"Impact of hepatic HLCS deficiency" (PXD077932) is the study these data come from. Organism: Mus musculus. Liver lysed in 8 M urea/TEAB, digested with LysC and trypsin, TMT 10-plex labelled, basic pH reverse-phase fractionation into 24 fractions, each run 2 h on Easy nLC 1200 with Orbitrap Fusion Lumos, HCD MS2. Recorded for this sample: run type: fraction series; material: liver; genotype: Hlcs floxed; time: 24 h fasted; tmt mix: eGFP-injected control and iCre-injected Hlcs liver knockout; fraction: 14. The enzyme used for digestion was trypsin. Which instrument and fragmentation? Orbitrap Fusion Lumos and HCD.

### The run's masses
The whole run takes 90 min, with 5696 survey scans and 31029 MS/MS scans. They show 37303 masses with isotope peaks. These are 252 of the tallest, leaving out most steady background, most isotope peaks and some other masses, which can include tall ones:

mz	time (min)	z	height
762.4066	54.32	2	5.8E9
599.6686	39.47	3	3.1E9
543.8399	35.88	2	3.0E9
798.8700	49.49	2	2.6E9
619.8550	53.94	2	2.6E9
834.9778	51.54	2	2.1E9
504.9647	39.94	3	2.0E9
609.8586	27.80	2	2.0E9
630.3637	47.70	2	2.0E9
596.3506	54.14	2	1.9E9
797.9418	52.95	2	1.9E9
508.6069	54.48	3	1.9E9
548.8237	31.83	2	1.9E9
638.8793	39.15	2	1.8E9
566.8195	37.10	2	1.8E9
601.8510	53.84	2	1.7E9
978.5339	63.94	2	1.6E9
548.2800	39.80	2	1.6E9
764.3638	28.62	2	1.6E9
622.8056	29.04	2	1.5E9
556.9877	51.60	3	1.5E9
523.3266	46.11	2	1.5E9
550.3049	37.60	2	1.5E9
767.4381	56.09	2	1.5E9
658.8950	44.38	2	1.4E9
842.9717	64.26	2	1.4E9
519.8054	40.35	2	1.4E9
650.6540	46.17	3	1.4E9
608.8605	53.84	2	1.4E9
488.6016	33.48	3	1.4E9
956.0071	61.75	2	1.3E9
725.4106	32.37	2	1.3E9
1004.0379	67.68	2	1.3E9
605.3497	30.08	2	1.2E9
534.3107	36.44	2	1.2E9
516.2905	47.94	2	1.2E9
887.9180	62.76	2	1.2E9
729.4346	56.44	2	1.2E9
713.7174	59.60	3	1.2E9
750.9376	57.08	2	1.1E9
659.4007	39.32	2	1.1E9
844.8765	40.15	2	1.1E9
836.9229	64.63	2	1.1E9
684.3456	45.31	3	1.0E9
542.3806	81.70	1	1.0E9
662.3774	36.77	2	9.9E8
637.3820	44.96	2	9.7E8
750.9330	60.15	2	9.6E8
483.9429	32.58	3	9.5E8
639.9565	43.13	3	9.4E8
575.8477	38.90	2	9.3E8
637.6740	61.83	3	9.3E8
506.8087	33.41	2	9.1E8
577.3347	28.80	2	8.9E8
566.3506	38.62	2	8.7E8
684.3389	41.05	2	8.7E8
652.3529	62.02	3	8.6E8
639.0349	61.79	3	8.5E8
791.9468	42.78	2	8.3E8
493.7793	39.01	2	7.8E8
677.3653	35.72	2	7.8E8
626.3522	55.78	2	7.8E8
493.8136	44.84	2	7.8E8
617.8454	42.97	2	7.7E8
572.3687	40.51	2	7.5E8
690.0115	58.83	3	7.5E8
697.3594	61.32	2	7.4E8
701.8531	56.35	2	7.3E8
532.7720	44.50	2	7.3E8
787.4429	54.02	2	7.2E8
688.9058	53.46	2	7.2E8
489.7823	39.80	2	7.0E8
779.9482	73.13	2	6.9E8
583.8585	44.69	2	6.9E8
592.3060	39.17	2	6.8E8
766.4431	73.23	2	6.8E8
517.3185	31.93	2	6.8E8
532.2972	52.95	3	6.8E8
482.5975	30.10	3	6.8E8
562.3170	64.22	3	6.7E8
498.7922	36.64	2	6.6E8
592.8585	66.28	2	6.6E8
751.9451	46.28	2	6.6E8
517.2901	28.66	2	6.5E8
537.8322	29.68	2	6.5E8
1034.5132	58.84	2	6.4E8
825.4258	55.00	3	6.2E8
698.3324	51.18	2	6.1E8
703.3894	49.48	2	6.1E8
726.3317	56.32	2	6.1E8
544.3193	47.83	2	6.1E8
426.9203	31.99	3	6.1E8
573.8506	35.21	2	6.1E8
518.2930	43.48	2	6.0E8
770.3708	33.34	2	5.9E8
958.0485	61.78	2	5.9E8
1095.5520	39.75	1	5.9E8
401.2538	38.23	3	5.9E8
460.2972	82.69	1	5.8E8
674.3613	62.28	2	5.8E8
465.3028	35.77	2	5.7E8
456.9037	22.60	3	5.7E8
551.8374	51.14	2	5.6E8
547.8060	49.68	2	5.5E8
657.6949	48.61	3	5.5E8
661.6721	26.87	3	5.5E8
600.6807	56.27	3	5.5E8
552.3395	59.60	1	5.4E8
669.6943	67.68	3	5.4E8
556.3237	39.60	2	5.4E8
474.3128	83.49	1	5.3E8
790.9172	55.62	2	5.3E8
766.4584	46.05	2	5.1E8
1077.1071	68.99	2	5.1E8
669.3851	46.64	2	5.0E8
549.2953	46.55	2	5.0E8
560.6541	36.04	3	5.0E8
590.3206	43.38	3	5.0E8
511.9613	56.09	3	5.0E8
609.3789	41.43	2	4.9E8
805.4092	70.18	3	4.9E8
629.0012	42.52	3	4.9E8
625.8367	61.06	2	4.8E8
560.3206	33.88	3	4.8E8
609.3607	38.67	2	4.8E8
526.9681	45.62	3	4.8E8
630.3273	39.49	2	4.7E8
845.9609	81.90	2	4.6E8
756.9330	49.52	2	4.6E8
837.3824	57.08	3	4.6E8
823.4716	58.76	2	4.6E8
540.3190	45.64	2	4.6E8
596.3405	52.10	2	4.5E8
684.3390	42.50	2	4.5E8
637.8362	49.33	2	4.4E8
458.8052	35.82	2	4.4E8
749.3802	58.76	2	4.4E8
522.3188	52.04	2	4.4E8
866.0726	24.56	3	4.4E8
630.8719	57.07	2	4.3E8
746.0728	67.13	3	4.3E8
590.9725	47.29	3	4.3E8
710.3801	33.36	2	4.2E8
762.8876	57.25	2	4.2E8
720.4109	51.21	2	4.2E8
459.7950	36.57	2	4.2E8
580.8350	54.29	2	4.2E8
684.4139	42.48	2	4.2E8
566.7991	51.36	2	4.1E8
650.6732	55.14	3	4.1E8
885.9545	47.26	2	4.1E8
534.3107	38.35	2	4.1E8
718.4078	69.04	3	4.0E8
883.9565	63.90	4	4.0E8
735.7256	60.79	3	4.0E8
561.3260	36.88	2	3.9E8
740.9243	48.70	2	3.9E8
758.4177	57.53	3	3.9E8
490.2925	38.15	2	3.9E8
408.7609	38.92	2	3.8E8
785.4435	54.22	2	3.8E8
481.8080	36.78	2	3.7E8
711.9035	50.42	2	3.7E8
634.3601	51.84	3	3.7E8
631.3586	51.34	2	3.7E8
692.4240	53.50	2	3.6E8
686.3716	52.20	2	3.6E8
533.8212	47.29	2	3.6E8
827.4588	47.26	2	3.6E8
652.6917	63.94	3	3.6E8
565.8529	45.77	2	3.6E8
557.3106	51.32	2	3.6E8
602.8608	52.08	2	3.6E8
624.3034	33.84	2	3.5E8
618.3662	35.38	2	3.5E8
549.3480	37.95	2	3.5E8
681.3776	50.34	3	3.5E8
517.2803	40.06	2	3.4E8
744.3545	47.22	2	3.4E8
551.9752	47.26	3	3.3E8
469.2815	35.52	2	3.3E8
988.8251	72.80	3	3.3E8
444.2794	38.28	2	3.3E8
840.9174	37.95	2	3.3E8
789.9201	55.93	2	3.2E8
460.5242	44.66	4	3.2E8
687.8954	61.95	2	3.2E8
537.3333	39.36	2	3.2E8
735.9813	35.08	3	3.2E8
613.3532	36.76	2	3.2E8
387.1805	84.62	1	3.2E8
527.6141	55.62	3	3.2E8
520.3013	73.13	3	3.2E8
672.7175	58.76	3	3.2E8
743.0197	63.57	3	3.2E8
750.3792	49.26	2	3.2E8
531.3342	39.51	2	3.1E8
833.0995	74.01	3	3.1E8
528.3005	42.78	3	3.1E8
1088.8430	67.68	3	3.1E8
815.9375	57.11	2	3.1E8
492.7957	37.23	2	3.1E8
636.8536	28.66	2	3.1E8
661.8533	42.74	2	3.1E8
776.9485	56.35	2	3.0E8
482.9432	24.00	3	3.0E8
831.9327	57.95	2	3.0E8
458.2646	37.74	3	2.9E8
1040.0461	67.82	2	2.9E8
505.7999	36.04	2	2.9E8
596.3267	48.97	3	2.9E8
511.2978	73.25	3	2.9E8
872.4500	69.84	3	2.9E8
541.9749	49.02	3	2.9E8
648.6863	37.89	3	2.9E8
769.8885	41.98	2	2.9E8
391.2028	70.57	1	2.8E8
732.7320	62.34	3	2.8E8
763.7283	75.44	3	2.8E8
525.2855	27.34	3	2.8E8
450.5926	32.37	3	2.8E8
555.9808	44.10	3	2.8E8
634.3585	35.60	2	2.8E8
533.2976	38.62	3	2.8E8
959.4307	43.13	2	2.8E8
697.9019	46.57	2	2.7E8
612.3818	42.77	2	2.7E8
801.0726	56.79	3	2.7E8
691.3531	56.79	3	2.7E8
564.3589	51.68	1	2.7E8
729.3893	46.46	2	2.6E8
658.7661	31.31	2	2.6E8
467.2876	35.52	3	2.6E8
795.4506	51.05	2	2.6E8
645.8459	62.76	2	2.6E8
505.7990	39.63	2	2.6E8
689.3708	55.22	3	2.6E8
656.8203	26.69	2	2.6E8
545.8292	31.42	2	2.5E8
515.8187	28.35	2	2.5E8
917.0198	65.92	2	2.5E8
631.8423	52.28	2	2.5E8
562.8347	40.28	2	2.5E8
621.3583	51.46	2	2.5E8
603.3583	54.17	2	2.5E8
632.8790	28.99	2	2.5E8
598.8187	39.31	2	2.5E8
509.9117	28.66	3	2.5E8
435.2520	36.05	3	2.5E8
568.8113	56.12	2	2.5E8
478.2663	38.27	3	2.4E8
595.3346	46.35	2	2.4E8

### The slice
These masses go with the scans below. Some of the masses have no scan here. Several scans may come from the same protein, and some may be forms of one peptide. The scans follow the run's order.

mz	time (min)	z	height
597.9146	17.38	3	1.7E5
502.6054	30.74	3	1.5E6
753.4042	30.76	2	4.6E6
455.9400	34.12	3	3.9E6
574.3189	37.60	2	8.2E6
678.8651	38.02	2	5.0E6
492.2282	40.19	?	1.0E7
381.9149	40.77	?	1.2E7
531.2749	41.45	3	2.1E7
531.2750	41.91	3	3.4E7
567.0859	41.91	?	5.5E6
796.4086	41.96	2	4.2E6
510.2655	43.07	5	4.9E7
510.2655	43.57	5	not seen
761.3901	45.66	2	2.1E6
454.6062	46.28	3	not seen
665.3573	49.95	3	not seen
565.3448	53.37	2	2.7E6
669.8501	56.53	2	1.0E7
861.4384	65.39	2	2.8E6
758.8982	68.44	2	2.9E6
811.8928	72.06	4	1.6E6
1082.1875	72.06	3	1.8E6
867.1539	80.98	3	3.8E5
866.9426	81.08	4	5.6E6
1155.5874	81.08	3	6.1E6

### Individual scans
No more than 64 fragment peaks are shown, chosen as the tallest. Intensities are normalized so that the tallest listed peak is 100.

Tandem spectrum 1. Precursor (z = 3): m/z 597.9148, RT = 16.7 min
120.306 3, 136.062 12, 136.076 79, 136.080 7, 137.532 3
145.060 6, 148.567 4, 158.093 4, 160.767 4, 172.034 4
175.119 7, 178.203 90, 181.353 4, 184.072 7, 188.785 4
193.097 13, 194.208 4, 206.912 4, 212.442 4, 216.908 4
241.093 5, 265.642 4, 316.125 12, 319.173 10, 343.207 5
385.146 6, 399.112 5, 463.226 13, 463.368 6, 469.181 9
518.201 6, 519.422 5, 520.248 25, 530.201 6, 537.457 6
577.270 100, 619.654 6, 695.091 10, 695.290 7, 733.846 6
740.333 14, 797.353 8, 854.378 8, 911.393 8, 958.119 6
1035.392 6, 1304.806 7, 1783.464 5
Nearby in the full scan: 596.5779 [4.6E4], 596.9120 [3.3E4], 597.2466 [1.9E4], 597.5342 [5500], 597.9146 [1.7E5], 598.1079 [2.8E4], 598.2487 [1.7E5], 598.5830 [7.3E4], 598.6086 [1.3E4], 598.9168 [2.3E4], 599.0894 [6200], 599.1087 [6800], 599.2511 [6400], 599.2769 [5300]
Candidate peptides: none found

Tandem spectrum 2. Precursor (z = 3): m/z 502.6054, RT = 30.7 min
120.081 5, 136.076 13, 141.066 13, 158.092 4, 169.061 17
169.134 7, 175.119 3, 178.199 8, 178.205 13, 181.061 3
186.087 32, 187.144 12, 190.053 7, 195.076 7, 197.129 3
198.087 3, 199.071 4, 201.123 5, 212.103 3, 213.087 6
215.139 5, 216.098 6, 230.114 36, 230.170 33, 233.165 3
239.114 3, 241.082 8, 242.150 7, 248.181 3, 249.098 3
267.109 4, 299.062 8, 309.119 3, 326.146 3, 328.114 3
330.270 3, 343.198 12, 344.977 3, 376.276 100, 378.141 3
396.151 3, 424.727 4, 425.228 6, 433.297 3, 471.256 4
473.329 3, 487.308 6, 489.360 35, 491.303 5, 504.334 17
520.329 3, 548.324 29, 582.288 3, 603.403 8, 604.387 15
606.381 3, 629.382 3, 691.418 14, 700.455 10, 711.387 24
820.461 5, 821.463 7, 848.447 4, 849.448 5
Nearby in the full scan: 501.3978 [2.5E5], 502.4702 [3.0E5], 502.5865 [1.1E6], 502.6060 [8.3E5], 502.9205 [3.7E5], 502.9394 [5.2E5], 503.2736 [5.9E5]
Candidate peptides:
* TQIQSQESDLK(+229.16): 0.99
Explained peaks:
  376.276 y1
  489.360 y2
  604.387 y3
  691.418 y4
  820.461 y5
  230.114 b2
  343.198 b3
  471.256 b4
  212.103 b2-H2O
  213.087 b2-NH3
  230.170 whole tag

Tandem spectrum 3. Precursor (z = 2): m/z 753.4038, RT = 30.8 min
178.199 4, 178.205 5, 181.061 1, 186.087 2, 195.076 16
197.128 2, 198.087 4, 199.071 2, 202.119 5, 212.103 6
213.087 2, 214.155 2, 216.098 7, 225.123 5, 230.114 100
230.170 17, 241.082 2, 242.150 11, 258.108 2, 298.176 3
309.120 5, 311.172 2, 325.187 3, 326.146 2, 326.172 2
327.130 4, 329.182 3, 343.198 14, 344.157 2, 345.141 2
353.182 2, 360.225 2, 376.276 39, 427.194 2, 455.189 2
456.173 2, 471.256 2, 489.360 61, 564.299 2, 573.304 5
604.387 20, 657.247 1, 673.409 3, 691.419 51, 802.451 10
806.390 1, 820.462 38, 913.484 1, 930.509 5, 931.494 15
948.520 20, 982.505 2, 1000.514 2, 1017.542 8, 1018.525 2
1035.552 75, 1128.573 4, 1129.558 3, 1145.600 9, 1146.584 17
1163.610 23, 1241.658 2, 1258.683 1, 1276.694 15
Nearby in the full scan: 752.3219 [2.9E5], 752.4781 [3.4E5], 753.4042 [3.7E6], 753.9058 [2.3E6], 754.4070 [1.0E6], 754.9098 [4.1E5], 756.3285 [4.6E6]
The same neutral mass as scan 2, in a different charge state and at about the same time. The peaks in common include that scan's b2, b3, b4, y1, y2, y3, y4 and y5.
Candidate peptides:
* TQIQSQESDLK(+229.16): 0.99
Explained peaks:
  376.276 y1
  489.360 y2
  604.387 y3
  691.419 y4
  820.462 y5
  948.520 y6
  1035.552 y7
  1163.610 y8
  1276.694 y9
  230.114 b2
  343.198 b3
  471.256 b4
  673.409 y4-H2O
  802.451 y5-H2O
  930.509 y6-H2O
  931.494 y6-NH3
  1017.542 y7-H2O
  1018.525 y7-NH3
  1145.600 y8-H2O
  1146.584 y8-NH3
  573.304 y8-H2O++
  1258.683 y9-H2O
  212.103 b2-H2O
  213.087 b2-NH3
  325.187 b3-H2O
  326.172 b3-NH3
  202.119 a2
  198.087 internal QS-H2O
  214.155 internal QI-CO
  216.098 internal QS
  242.150 internal QI
  258.108 internal QE
  311.172 internal IQS-H2O
  326.146 internal QSQ-H2O
  327.130 internal SQE-H2O
  329.182 internal IQS
  344.157 internal QSQ
  345.141 internal SQE
  230.170 whole tag

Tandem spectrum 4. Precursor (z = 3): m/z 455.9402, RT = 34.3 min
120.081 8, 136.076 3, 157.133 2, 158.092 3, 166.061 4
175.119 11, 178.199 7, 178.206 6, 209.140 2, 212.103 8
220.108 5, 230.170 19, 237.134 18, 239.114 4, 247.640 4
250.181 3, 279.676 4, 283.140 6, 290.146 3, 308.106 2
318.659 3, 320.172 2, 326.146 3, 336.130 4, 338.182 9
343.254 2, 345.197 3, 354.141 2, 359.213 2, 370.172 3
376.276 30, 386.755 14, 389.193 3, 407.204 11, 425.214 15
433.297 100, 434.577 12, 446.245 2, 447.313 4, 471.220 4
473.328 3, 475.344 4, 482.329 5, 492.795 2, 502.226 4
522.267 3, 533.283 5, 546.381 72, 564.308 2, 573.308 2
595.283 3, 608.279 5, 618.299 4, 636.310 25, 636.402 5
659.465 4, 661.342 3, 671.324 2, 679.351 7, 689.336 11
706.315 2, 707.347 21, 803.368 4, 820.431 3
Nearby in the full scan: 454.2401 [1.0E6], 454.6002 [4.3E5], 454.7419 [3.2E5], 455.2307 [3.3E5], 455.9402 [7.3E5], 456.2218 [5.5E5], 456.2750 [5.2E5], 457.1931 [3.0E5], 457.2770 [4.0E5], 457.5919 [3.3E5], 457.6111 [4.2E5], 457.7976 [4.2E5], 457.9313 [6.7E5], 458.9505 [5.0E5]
Candidate peptides:
* VHTSPNAIIGK(+229.16): 0.99
Explained peaks:
  376.276 y1
  433.297 y2
  546.381 y3
  659.465 y4
  237.134 b2
  338.182 b3
  425.214 b4
  522.267 b5
  636.310 b6
  318.659 b6++
  707.347 b7
  820.431 b8
  320.172 b3-H2O
  407.204 b4-H2O
  618.299 b6-H2O
  689.336 b7-H2O
  209.140 a2
  679.351 a7
  212.103 internal PN
  239.114 internal HT
  283.140 internal PNA
  326.146 internal HTS
  370.172 internal SPNA
  230.170 whole tag

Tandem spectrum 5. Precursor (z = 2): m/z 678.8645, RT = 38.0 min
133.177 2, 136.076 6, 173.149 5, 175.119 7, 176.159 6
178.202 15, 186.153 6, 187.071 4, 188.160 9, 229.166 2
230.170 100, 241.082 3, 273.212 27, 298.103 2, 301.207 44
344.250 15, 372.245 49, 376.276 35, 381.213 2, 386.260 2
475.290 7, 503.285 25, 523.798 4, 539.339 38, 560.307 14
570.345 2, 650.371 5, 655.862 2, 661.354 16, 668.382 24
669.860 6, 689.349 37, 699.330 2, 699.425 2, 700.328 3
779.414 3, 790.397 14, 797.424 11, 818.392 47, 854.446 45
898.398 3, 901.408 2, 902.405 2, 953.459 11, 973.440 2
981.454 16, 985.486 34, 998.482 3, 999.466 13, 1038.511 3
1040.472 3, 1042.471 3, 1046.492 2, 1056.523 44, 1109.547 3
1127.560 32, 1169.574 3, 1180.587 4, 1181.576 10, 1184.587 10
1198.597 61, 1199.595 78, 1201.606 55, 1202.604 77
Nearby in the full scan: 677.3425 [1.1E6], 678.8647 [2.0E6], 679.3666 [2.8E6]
Candidate peptides:
* (+229.16)-AAMGEEYK(+229.16): 0.99
Explained peaks:
  376.276 y1
  539.339 y2
  668.382 y3
  797.424 y4
  854.446 y5
  985.486 y6
  1056.523 y7
  301.207 b1
  372.245 b2
  503.285 b3
  560.307 b4
  689.349 b5
  818.392 b6
  981.454 b7
  650.371 y3-H2O
  779.414 y4-H2O
  1038.511 y7-H2O
  273.212 a1
  344.250 a2
  475.290 a3
  661.354 a5
  790.397 a6
  953.459 a7
  669.860 p-H2O++
  187.071 internal GE
  136.076 imm. Y
  230.170 whole tag

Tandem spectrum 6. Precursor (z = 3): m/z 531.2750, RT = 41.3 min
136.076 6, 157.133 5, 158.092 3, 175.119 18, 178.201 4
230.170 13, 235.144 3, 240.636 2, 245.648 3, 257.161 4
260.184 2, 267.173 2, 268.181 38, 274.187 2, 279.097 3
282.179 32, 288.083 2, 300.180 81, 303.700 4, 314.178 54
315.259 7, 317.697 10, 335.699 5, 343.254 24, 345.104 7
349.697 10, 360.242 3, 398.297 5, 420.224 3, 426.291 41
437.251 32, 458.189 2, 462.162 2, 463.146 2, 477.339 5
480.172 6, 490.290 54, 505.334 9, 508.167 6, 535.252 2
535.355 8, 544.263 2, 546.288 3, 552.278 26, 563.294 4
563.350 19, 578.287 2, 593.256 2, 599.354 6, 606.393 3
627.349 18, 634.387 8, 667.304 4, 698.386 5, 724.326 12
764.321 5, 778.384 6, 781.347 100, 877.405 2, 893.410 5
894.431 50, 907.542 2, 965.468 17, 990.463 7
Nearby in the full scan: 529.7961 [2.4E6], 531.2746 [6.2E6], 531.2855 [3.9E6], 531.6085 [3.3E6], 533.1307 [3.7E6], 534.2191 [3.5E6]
Candidate peptides:
* (+229.16)-LM(+15.99)HAIGGDDYVR: 0.99
Explained peaks:
  175.119 y1
  274.187 y2
  437.251 y3
  552.278 y4
  667.304 y5
  724.326 y6
  781.347 y7
  894.431 y8
  965.468 y9
  343.254 b1
  490.290 b2
  627.349 b3
  314.178 b3++
  698.386 b4
  349.697 b4++
  578.287 b9++
  158.092 y1-NH3
  257.161 y2-NH3
  420.224 y3-NH3
  535.252 y4-NH3
  764.321 y7-NH3
  877.405 y8-NH3
  426.291 b2-CH4SO
  563.350 b3-CH4SO
  634.387 b4-CH4SO
  315.259 a1
  599.354 a3
  279.097 internal DY
  288.083 internal GDD
  345.104 internal GGDD
  136.076 imm. Y
  230.170 whole tag

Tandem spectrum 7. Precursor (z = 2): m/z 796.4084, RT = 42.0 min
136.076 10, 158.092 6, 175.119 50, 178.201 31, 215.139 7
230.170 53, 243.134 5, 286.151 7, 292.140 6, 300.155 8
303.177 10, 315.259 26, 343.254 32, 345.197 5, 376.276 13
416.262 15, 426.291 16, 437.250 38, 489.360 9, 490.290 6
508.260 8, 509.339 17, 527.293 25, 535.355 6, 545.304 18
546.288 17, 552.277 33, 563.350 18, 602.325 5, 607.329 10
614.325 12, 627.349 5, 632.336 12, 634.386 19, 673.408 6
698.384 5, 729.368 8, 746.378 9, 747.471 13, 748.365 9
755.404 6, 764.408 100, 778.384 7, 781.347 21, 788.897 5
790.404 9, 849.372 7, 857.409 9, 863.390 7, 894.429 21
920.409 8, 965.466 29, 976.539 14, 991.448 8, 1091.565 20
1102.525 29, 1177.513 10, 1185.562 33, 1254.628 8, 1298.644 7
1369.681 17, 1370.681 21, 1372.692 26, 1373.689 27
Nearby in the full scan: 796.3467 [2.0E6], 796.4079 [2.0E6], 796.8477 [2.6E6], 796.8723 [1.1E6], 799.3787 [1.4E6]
Same neutral mass as scan 6, at another charge. Shared peaks include that scan's b3, b4, y1, y3, y4, y7, y8 and y9.
Candidate peptides:
* (+229.16)-LM(+15.99)HAIGGDDYVR: 0.99
Explained peaks:
  175.119 y1
  437.250 y3
  552.277 y4
  781.347 y7
  894.429 y8
  965.466 y9
  1102.525 y10
  343.254 b1
  490.290 b2
  627.349 b3
  698.384 b4
  158.092 y1-NH3
  1185.562 y11-CH4SO
  426.291 b2-CH4SO
  563.350 b3-CH4SO
  634.386 b4-CH4SO
  747.471 b5-CH4SO
  976.539 b8-CH4SO
  1091.565 b9-CH4SO
  1254.628 b10-CH4SO
  315.259 a1
  764.408 p-CH4SO++
  136.076 imm. Y
  230.170 whole tag

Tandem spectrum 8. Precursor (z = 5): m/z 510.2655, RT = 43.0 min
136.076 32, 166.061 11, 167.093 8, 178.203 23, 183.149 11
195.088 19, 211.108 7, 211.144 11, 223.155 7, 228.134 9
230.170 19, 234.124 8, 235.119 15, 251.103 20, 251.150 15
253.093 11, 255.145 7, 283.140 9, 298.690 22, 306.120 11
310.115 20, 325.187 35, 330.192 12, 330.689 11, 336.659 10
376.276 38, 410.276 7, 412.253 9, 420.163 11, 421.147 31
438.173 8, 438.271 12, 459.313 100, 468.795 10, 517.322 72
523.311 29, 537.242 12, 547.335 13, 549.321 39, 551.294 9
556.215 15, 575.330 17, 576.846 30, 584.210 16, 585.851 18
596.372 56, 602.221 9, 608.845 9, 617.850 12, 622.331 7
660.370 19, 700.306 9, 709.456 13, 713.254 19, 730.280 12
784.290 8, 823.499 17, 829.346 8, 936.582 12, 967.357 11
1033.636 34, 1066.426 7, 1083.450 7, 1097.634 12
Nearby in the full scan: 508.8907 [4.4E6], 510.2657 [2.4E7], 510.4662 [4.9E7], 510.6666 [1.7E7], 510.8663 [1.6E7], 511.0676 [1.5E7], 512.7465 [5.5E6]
Candidate peptides:
* VQGHDYEAGGSVIHPLNLHM(+15.99)K(+229.16): 0.90
Explained peaks:
  376.276 y1
  523.311 y2
  660.370 y3
  330.689 y3++
  1097.634 y7
  549.321 y7++
  617.850 y8++
  228.134 b2
  537.242 b5
  700.306 b6
  829.346 b7
  459.313 y2-CH4SO
  596.372 y3-CH4SO
  298.690 y3-CH4SO++
  709.456 y4-CH4SO
  823.499 y5-CH4SO
  936.582 y6-CH4SO
  1033.636 y7-CH4SO
  517.322 y7-CH4SO++
  585.851 y8-CH4SO++
  211.108 b2-NH3
  1083.450 b11-H2O
  310.115 internal GHD
  325.187 internal PLN
  438.173 internal QGHD
  438.271 internal PLNL
  575.330 internal PLNLH
  136.076 imm. Y
  230.170 whole tag

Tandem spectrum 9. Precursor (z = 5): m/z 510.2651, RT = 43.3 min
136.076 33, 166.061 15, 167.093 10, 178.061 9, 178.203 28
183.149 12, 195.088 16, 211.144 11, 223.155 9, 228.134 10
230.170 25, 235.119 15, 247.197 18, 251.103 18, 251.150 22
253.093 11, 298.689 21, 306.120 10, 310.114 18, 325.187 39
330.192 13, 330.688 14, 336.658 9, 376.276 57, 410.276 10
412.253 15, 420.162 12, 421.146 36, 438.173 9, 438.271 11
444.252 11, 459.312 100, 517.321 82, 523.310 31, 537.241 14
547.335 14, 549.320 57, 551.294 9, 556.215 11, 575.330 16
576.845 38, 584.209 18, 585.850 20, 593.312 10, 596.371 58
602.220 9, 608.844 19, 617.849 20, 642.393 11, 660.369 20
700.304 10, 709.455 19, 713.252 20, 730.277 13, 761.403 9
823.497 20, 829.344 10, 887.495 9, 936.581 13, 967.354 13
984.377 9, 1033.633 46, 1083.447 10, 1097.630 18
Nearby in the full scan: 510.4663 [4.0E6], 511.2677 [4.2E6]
The same precursor as scan 8 and at about the same time. Shared peaks include that scan's b7, y1, y2, y3, y3++, y7, y7++ and y8++.
Candidate peptides:
* VQGHDYEAGGSVIHPLNLHM(+15.99)K(+229.16): 0.99
Explained peaks:
  376.276 y1
  523.310 y2
  660.369 y3
  330.688 y3++
  887.495 y5
  444.252 y5++
  1097.630 y7
  549.320 y7++
  617.849 y8++
  228.134 b2
  537.241 b5
  700.304 b6
  829.344 b7
  459.312 y2-CH4SO
  596.371 y3-CH4SO
  298.689 y3-CH4SO++
  709.455 y4-CH4SO
  823.497 y5-CH4SO
  412.253 y5-CH4SO++
  936.581 y6-CH4SO
  1033.633 y7-CH4SO
  517.321 y7-CH4SO++
  585.850 y8-CH4SO++
  1083.447 b11-H2O
  310.114 internal GHD
  325.187 internal PLN
  438.173 internal QGHD
  438.271 internal PLNL
  575.330 internal PLNLH
  136.076 imm. Y
  230.170 whole tag

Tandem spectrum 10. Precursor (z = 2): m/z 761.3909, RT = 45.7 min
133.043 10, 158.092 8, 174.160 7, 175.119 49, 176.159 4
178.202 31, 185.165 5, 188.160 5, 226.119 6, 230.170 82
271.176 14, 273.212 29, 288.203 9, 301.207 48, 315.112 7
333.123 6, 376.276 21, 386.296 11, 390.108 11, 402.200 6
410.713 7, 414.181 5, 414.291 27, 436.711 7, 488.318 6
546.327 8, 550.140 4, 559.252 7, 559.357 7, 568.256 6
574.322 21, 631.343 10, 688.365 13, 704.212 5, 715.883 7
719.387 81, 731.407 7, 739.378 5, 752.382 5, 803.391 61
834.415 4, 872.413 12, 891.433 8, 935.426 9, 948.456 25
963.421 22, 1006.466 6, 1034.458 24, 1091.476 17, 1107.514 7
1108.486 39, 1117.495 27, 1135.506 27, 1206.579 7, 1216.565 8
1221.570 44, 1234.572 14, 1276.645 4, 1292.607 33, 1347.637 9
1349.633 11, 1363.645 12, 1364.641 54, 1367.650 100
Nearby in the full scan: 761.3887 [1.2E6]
Candidate peptides:
* (+229.16)-ALC(+57.02)GGDC(+57.02)ATVLR: 0.99
Explained peaks:
  175.119 y1
  288.203 y2
  488.318 y4
  559.357 y5
  719.387 y6
  834.415 y7
  891.433 y8
  948.456 y9
  1108.486 y10
  1221.570 y11
  301.207 b1
  414.291 b2
  574.322 b3
  631.343 b4
  688.365 b5
  803.391 b6
  963.421 b7
  1034.458 b8
  1135.506 b9
  1234.572 b10
  158.092 y1-NH3
  271.176 y2-NH3
  1117.495 b9-H2O
  1216.565 b10-H2O
  273.212 a1
  386.296 a2
  546.327 a3
  935.426 a7
  1006.466 a8
  1107.514 a9
  1206.579 a10
  752.382 p-H2O++
  315.112 internal C(+57.02)AT-H2O
  333.123 internal C(+57.02)AT
  390.108 internal C(+57.02)GGD
  133.043 imm. C(cam)
  230.170 whole tag

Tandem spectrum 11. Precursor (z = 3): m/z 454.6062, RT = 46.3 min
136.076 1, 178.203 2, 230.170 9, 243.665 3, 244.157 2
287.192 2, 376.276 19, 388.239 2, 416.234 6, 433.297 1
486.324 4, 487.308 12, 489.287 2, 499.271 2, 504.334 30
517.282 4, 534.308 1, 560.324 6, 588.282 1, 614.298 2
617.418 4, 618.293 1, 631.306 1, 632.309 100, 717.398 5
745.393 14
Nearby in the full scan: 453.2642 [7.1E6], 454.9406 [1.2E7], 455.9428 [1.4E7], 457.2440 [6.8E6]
Candidate peptides:
* (+229.16)-GETDLIQK(+229.16): 0.99
Explained peaks:
  376.276 y1
  504.334 y2
  617.418 y3
  287.192 b1
  416.234 b2
  517.282 b3
  632.309 b4
  745.393 b5
  486.324 y2-H2O
  487.308 y2-NH3
  244.157 y2-NH3++
  499.271 b3-H2O
  614.298 b4-H2O
  388.239 a2
  489.287 a3
  717.398 a5
  230.170 whole tag

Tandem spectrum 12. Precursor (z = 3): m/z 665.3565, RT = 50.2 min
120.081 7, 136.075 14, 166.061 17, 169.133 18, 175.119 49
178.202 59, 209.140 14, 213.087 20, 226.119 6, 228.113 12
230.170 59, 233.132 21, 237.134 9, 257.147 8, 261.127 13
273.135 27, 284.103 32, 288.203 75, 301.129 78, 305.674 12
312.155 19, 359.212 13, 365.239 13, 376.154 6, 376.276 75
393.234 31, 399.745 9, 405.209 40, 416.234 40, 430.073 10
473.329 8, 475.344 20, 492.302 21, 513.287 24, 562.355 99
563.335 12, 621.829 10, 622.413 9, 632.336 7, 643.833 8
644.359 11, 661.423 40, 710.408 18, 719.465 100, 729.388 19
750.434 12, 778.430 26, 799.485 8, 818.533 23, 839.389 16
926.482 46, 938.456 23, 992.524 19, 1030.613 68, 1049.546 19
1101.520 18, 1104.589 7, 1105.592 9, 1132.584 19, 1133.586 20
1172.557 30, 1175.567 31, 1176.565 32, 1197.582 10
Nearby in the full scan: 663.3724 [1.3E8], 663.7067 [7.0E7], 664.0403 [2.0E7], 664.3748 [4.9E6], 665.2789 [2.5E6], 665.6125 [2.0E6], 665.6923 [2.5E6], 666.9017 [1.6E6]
Candidate peptides:
* (+229.16)-EGPPPAVDGM(+15.99)HVWK(+229.16): 0.99
Explained peaks:
  376.276 y1
  562.355 y2
  661.423 y3
  399.745 y4++
  359.212 b1
  416.234 b2
  513.287 b3
  778.430 b6
  992.524 b8
  1049.546 b9
  1132.584 b10-CH4SO
  750.434 a6
  230.170 whole tag
  1133.586 b10-CH4SO iso1

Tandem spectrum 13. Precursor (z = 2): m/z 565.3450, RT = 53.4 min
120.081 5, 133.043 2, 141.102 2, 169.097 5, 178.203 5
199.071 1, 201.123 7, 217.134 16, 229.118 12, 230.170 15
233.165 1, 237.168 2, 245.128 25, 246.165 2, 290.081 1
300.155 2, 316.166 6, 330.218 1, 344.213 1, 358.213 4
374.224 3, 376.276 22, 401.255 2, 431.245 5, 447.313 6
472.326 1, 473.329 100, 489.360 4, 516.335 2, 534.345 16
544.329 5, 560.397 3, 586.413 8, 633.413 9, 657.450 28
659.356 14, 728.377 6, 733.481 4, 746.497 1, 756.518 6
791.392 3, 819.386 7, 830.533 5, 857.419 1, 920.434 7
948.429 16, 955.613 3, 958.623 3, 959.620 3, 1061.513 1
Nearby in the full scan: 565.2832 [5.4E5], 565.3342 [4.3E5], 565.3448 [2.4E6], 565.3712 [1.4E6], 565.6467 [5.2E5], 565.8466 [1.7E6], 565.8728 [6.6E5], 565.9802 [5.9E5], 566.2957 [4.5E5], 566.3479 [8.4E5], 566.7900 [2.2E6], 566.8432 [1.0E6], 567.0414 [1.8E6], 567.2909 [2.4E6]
Candidate peptides:
* VEAPFIPK(+229.16): 0.99
Explained peaks:
  376.276 y1
  473.329 y2
  586.413 y3
  733.481 y4
  830.533 y5
  229.118 b2
  300.155 b3
  201.123 a2
  141.102 internal AP-CO
  169.097 internal AP
  217.134 internal PF-CO
  245.128 internal PF
  316.166 internal APF
  358.213 internal PFI
  120.081 imm. F
  230.170 whole tag

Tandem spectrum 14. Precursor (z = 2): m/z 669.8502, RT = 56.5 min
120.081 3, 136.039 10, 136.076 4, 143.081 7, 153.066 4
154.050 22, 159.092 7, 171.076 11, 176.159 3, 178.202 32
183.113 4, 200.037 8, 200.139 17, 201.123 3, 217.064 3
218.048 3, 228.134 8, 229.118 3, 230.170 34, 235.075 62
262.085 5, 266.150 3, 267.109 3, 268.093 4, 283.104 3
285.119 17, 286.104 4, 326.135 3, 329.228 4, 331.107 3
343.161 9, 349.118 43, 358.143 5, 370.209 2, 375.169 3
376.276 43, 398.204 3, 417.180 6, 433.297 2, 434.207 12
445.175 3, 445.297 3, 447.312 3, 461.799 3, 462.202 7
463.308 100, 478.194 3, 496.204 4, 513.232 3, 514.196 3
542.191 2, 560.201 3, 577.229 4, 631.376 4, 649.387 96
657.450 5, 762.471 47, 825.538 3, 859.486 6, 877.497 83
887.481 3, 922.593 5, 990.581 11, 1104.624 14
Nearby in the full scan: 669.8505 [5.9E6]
Candidate peptides:
* SM(+15.99)NIDLWSK(+229.16): 0.99
Explained peaks:
  376.276 y1
  463.308 y2
  649.387 y3
  762.471 y4
  877.497 y5
  990.581 y6
  1104.624 y7
  235.075 b2
  349.118 b3
  462.202 b4
  577.229 b5
  445.297 y2-H2O
  631.376 y3-H2O
  859.486 y5-H2O
  171.076 b2-CH4SO
  217.064 b2-H2O
  285.119 b3-CH4SO
  331.107 b3-H2O
  398.204 b4-CH4SO
  445.175 b4-NH3
  513.232 b5-CH4SO
  560.201 b5-NH3
  434.207 a4
  200.139 internal NI-CO
  201.123 internal ID-CO
  228.134 internal NI
  229.118 internal ID
  262.085 internal M(+15.99)N
  343.161 internal NID
  375.169 internal M(+15.99)NI
  159.092 imm. W
  230.170 whole tag

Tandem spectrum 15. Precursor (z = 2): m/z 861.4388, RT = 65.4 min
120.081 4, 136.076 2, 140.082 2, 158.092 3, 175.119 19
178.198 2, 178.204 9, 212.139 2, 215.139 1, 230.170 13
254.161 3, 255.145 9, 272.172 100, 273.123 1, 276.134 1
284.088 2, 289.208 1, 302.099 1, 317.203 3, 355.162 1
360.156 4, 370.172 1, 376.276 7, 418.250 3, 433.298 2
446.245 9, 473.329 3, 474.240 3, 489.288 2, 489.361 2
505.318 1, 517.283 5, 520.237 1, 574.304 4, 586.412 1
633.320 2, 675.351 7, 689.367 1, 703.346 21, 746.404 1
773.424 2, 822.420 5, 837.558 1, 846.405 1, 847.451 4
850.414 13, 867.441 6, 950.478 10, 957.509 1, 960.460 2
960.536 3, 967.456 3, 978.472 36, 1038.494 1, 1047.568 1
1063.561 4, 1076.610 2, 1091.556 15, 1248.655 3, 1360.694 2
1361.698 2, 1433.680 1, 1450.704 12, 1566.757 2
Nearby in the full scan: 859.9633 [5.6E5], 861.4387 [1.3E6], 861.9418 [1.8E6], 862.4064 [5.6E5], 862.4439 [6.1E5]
Candidate peptides:
* (+229.16)-SEAGEFQLPFDPR: 0.99
Explained peaks:
  175.119 y1
  272.172 y2
  317.203 b1
  446.245 b2
  517.283 b3
  574.304 b4
  703.346 b5
  850.414 b6
  978.472 b7
  1091.556 b8
  1450.704 b11
  158.092 y1-NH3
  254.161 y2-H2O
  255.145 y2-NH3
  370.172 y3-NH3
  960.460 b7-H2O
  1433.680 b11-NH3
  289.208 a1
  418.250 a2
  489.288 a3
  675.351 a5
  822.420 a6
  950.478 a7
  1063.561 a8
  276.134 internal FQ
  360.156 internal PFD
  120.081 imm. F
  230.170 whole tag

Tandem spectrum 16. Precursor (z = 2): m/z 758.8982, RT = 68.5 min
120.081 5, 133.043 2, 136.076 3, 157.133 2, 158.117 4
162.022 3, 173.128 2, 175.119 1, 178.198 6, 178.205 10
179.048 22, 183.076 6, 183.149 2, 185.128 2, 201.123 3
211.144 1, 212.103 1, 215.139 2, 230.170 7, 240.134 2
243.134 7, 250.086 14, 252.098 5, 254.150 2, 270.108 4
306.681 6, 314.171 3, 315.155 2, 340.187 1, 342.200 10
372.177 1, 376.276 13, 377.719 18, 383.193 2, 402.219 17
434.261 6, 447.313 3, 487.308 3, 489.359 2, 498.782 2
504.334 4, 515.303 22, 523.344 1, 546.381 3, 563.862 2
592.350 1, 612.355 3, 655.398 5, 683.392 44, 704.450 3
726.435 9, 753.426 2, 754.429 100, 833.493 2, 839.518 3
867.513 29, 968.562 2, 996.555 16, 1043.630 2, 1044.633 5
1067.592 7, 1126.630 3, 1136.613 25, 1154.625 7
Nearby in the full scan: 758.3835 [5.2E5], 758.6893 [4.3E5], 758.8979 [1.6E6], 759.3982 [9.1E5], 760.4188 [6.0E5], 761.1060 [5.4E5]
Candidate peptides:
* (+229.16)-GDLPAALEASIAC(+57.02): 0.99
Explained peaks:
  179.048 y1
  250.086 y2
  402.219 b2
  515.303 b3
  612.355 b4
  683.392 b5
  754.429 b6
  867.513 b7
  996.555 b8
  1067.592 b9
  1154.625 b10
  1136.613 b10-H2O
  487.308 a3
  655.398 a5
  726.435 a6
  839.518 a7
  968.562 a8
  1126.630 a10
  157.133 internal AL-CO
  173.128 internal SI-CO
  183.149 internal LP-CO
  185.128 internal AL
  201.123 internal SI
  211.144 internal LP
  215.139 internal LE-CO
  240.134 internal PAA
  243.134 internal LE
  314.171 internal ALE
  133.043 imm. C(cam)
  230.170 whole tag

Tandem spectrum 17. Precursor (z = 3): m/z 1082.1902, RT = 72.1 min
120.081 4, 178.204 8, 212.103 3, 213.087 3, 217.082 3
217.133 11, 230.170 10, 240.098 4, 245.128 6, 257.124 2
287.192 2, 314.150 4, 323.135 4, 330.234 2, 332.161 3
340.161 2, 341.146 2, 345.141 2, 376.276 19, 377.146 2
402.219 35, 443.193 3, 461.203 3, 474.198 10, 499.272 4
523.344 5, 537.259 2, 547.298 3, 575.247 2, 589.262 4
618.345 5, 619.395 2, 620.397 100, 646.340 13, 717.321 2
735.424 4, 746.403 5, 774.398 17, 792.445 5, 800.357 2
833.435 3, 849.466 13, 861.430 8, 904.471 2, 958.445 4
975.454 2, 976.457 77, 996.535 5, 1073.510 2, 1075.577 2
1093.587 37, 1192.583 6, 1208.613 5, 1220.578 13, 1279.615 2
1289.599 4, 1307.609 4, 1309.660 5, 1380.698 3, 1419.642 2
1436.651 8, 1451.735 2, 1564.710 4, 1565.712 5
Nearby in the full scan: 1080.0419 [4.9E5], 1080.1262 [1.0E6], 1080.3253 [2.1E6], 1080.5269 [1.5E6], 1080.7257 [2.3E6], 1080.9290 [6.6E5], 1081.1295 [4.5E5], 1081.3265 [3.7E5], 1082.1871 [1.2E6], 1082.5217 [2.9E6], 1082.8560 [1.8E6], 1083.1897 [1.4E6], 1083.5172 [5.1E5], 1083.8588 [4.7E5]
Candidate peptides:
* (+229.16)-GDPFQSDPFSEQQTAATDPFGGDPFK(+229.16): 0.99
Explained peaks:
  376.276 y1
  523.344 y2
  620.397 y3
  735.424 y4
  792.445 y5
  849.466 y6
  996.535 y7
  1093.587 y8
  547.298 y8++
  1208.613 y9
  1309.660 y10
  1380.698 y11
  1451.735 y12
  287.192 b1
  402.219 b2
  499.272 b3
  646.340 b4
  774.398 b5
  861.430 b6
  976.457 b7
  1073.510 b8
  1220.578 b9
  1307.609 b10
  1436.651 b11
  1564.710 b12
  1075.577 y8-H2O
  958.445 b7-H2O
  1289.599 b10-H2O
  618.345 a4
  746.403 a5
  833.435 a6
  1192.583 a9
  1279.615 a10
  213.087 internal DP
  217.082 internal SE
  217.133 internal PF-CO
  245.128 internal PF
  257.124 internal QQ
  314.150 internal PFS-H2O
  332.161 internal PFS
  345.141 internal SEQ
  377.146 internal FGGD
  461.203 internal PFSE
  474.198 internal PFGGD
  575.247 internal PFQSD
  589.262 internal PFSEQ
  717.321 internal PFSEQQ
  120.081 imm. F
  230.170 whole tag
  1565.712 b12 iso1

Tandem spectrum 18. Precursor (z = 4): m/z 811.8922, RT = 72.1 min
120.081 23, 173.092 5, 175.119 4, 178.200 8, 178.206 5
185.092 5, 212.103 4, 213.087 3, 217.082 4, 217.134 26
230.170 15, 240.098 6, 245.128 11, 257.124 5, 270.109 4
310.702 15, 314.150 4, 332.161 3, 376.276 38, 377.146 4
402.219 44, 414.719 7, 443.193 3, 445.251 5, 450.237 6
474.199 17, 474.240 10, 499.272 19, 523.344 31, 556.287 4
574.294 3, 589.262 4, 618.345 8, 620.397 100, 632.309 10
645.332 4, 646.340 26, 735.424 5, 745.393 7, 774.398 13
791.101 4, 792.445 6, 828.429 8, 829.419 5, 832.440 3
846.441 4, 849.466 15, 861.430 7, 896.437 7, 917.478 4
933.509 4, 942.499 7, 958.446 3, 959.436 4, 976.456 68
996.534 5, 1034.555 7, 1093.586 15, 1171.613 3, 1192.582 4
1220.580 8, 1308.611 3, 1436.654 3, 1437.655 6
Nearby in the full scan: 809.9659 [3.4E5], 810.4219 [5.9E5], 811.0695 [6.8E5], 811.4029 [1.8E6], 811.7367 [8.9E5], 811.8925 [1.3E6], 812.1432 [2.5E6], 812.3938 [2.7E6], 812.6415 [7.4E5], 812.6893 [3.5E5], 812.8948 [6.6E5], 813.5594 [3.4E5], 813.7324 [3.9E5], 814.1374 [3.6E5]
The same neutral mass as scan 17, at another charge and at about the same time. Shared peaks include that scan's y1, y2, y3, y4, y5, y6, y7 and y8.
Candidate peptides:
* (+229.16)-GDPFQSDPFSEQQTAATDPFGGDPFK(+229.16): 0.99
Explained peaks:
  376.276 y1
  523.344 y2
  620.397 y3
  310.702 y3++
  735.424 y4
  792.445 y5
  849.466 y6
  996.534 y7
  1093.586 y8
  402.219 b2
  499.272 b3
  646.340 b4
  774.398 b5
  861.430 b6
  976.456 b7
  1220.580 b9
  1436.654 b11
  832.440 y6-NH3
  896.437 y15-NH3++
  958.446 b7-H2O
  959.436 b7-NH3
  618.345 a4
  1192.582 a9
  173.092 internal TA
  185.092 internal DP-CO
  213.087 internal DP
  217.082 internal SE
  217.134 internal PF-CO
  245.128 internal PF
  257.124 internal QQ
  270.109 internal GDP
  314.150 internal PFS-H2O
  332.161 internal PFS
  377.146 internal FGGD
  474.199 internal PFGGD
  589.262 internal PFSEQ
  120.081 imm. F
  230.170 whole tag
  1437.655 b11 iso1

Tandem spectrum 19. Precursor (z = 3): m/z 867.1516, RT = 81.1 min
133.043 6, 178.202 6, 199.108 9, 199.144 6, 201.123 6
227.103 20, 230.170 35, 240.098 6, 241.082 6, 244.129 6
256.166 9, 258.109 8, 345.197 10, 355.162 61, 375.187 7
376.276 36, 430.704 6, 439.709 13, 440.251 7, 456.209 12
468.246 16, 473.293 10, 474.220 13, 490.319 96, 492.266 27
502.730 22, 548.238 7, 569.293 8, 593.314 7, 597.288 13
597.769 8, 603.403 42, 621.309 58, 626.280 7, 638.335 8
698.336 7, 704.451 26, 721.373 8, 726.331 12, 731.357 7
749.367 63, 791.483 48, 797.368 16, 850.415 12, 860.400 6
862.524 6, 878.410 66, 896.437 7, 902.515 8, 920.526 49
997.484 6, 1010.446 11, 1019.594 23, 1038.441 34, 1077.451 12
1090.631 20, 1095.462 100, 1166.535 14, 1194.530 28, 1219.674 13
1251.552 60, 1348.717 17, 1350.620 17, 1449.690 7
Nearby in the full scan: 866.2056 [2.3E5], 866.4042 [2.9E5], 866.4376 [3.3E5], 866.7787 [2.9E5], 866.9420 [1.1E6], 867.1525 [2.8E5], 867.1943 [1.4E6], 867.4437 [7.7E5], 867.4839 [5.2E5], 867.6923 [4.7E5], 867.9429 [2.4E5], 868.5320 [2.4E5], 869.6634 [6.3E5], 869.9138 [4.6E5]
Candidate peptides:
* (+229.16)-VGVVVTPEQIEEAVESTINK(+229.16): 0.90
Explained peaks:
  376.276 y1
  490.319 y2
  603.403 y3
  704.451 y4
  791.483 y5
  920.526 y6
  1019.594 y7
  1090.631 y8
  1219.674 y9
  1348.717 y10
  473.293 y2-NH3
  902.515 y6-H2O
  256.166 internal GVV
  355.162 internal PEQ
  456.209 internal TPEQ
  468.246 internal PEQI
  597.288 internal PEQIE
  726.331 internal PEQIEE
  230.170 whole tag

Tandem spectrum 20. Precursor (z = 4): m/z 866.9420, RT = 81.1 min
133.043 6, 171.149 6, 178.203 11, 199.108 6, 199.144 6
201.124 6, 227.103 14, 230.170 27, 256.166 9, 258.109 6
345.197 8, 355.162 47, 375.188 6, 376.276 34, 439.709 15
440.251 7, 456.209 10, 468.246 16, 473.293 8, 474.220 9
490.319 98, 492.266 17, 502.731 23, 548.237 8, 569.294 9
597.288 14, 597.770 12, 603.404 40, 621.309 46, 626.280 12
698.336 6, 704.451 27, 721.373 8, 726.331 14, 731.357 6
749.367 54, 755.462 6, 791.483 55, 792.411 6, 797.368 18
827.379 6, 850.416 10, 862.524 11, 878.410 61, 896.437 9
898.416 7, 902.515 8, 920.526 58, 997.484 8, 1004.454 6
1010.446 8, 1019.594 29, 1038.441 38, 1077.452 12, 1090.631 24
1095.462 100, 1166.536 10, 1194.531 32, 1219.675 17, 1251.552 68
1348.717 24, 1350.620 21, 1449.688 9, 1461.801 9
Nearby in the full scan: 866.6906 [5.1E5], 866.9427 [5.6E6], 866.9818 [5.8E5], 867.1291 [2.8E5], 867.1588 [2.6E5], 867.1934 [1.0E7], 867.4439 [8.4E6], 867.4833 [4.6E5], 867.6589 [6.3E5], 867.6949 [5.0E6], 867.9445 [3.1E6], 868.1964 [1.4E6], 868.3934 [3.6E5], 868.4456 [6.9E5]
Relative to scan 19, the neutral mass is about 865.31 Da heavier. The peaks in common include scan 19's y3, y4, y5, y6, y7, y8, y9 and y10.
Candidate peptides:
* (+229.16)-DFEQEC(+57.02)GVGVVVTPEQIEEAVESTINK(+229.16): 0.99
Explained peaks:
  376.276 y1
  490.319 y2
  603.404 y3
  704.451 y4
  791.483 y5
  920.526 y6
  1019.594 y7
  1090.631 y8
  1219.675 y9
  1348.717 y10
  1461.801 y11
  345.197 b1
  492.266 b2
  621.309 b3
  749.367 b4
  878.410 b5
  1038.441 b6
  1095.462 b7
  1194.531 b8
  1251.552 b9
  1350.620 b10
  1449.688 b11
  473.293 y2-NH3
  902.515 y6-H2O
  731.357 b4-H2O
  1077.452 b7-H2O
  721.373 a4
  850.416 a5
  1010.446 a6
  1166.536 a8
  171.149 internal VV-CO
  199.108 internal TP
  199.144 internal VV
  201.124 internal VT
  227.103 internal PE
  256.166 internal VGV
  258.109 internal EQ
  355.162 internal PEQ
  456.209 internal TPEQ
  468.246 internal PEQI
  597.288 internal PEQIE
  726.331 internal PEQIEE
  133.043 imm. C(cam)
  230.170 whole tag

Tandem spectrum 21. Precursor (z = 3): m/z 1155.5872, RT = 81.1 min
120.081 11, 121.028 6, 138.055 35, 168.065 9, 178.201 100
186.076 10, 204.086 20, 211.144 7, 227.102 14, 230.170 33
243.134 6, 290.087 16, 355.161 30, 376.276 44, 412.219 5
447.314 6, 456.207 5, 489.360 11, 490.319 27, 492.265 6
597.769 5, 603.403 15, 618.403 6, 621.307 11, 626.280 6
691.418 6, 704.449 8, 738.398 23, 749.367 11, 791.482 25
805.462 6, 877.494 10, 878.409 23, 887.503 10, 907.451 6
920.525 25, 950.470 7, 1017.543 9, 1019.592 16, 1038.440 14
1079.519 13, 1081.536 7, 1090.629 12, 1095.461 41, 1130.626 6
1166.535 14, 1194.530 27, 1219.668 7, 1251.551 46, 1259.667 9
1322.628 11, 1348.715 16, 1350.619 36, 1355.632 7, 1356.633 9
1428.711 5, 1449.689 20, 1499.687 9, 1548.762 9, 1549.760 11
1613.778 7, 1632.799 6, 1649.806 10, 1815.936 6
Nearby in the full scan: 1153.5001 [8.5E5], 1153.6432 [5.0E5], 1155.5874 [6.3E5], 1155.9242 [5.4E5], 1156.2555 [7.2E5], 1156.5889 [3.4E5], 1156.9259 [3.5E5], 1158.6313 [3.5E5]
The same neutral mass as scan 20, at another charge and at about the same time. Shared peaks include that scan's y3, y4, y5, y6, y7, y8, y9 and y10.
Candidate peptides:
* (+229.16)-DFEQEC(+57.02)GVGVVVTPEQIEEAVESTINK(+229.16): 0.99
Explained peaks:
  376.276 y1
  490.319 y2
  603.403 y3
  704.449 y4
  791.482 y5
  920.525 y6
  1019.592 y7
  1090.629 y8
  1219.668 y9
  1348.715 y10
  492.265 b2
  621.307 b3
  749.367 b4
  878.409 b5
  1038.440 b6
  1095.461 b7
  1194.530 b8
  1251.551 b9
  1350.619 b10
  1449.689 b11
  1548.762 b12
  1649.806 b13
  1166.535 a8
  1322.628 a10
  227.102 internal PE
  243.134 internal IE
  355.161 internal PEQ
  456.207 internal TPEQ
  120.081 imm. F
  230.170 whole tag
  1549.760 b12 iso1

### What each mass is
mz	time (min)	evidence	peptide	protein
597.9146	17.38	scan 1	no label	-
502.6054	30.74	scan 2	TQIQSQESDLK(+229.16)	Eps15l1
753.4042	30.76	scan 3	TQIQSQESDLK(+229.16)	Eps15l1
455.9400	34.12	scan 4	VHTSPNAIIGK(+229.16)	Tgm1
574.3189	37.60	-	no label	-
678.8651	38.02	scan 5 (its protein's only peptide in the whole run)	(+229.16)-AAMGEEYK(+229.16)	Wars1 (rests on one peptide)
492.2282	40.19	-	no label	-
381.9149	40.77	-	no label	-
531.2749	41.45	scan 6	(+229.16)-LM(+15.99)HAIGGDDYVR	Pcyox1
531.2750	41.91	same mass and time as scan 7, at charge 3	(+229.16)-LM(+15.99)HAIGGDDYVR	Pcyox1
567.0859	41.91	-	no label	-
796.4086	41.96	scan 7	(+229.16)-LM(+15.99)HAIGGDDYVR	Pcyox1
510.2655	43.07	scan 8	VQGHDYEAGGSVIHPLNLHM(+15.99)K(+229.16)	Pcyox1
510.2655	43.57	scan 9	VQGHDYEAGGSVIHPLNLHM(+15.99)K(+229.16)	Pcyox1
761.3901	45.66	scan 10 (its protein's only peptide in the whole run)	(+229.16)-ALC(+57.02)GGDC(+57.02)ATVLR	Fam98c (rests on one peptide)
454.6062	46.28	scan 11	(+229.16)-GETDLIQK(+229.16)	Lrpprc
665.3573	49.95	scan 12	(+229.16)-EGPPPAVDGM(+15.99)HVWK(+229.16)	Pcyox1
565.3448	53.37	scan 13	VEAPFIPK(+229.16)	Prkacb (or a close relative)
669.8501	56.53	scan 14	SM(+15.99)NIDLWSK(+229.16)	Lrpprc
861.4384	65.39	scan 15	(+229.16)-SEAGEFQLPFDPR	Tgm1
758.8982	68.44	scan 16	(+229.16)-GDLPAALEASIAC(+57.02)	Lrpprc
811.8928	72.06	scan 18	(+229.16)-GDPFQSDPFSEQQTAATDPFGGDPFK(+229.16)	Eps15l1
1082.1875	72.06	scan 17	(+229.16)-GDPFQSDPFSEQQTAATDPFGGDPFK(+229.16)	Eps15l1
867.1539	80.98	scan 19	(+229.16)-VGVVVTPEQIEEAVESTINK(+229.16)	Qars1
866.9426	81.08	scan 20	(+229.16)-DFEQEC(+57.02)GVGVVVTPEQIEEAVESTINK(+229.16)	Qars1
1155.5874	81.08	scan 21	(+229.16)-DFEQEC(+57.02)GVGVVVTPEQIEEAVESTINK(+229.16)	Qars1

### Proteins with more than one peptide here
- Scans 2, 3, 17 and 18: 2 peptides of Epidermal growth factor receptor substrate 15-like 1 (Eps15l1, Q60902). These scans cover residues 480-490 and 637-662 of its 907 residues.
- Scans 4 and 15: 2 peptides of Protein-glutamine gamma-glutamyltransferase K (Tgm1, Q9JLF6). These scans cover residues 208-218 and 227-239 of its 815 residues.
- Scans 6, 7, 8, 9 and 12: 3 peptides of Prenylcysteine oxidase 1 (Pcyox1, Q9CQF9). These scans cover residues 80-100, 182-193 and 393-406 of its 505 residues.
- Scans 11, 14 and 16: 3 peptides of Leucine-rich PPR motif-containing protein, mitochondrial (Lrpprc, Q6PB66). These scans cover residues 550-558, 835-847 and 868-875 of its 1392 residues.
- Scans 19, 20 and 21: 2 peptides of Glutamine--tRNA ligase (Qars1, Q8BML9). These scans cover residues 106-132 of its 775 residues.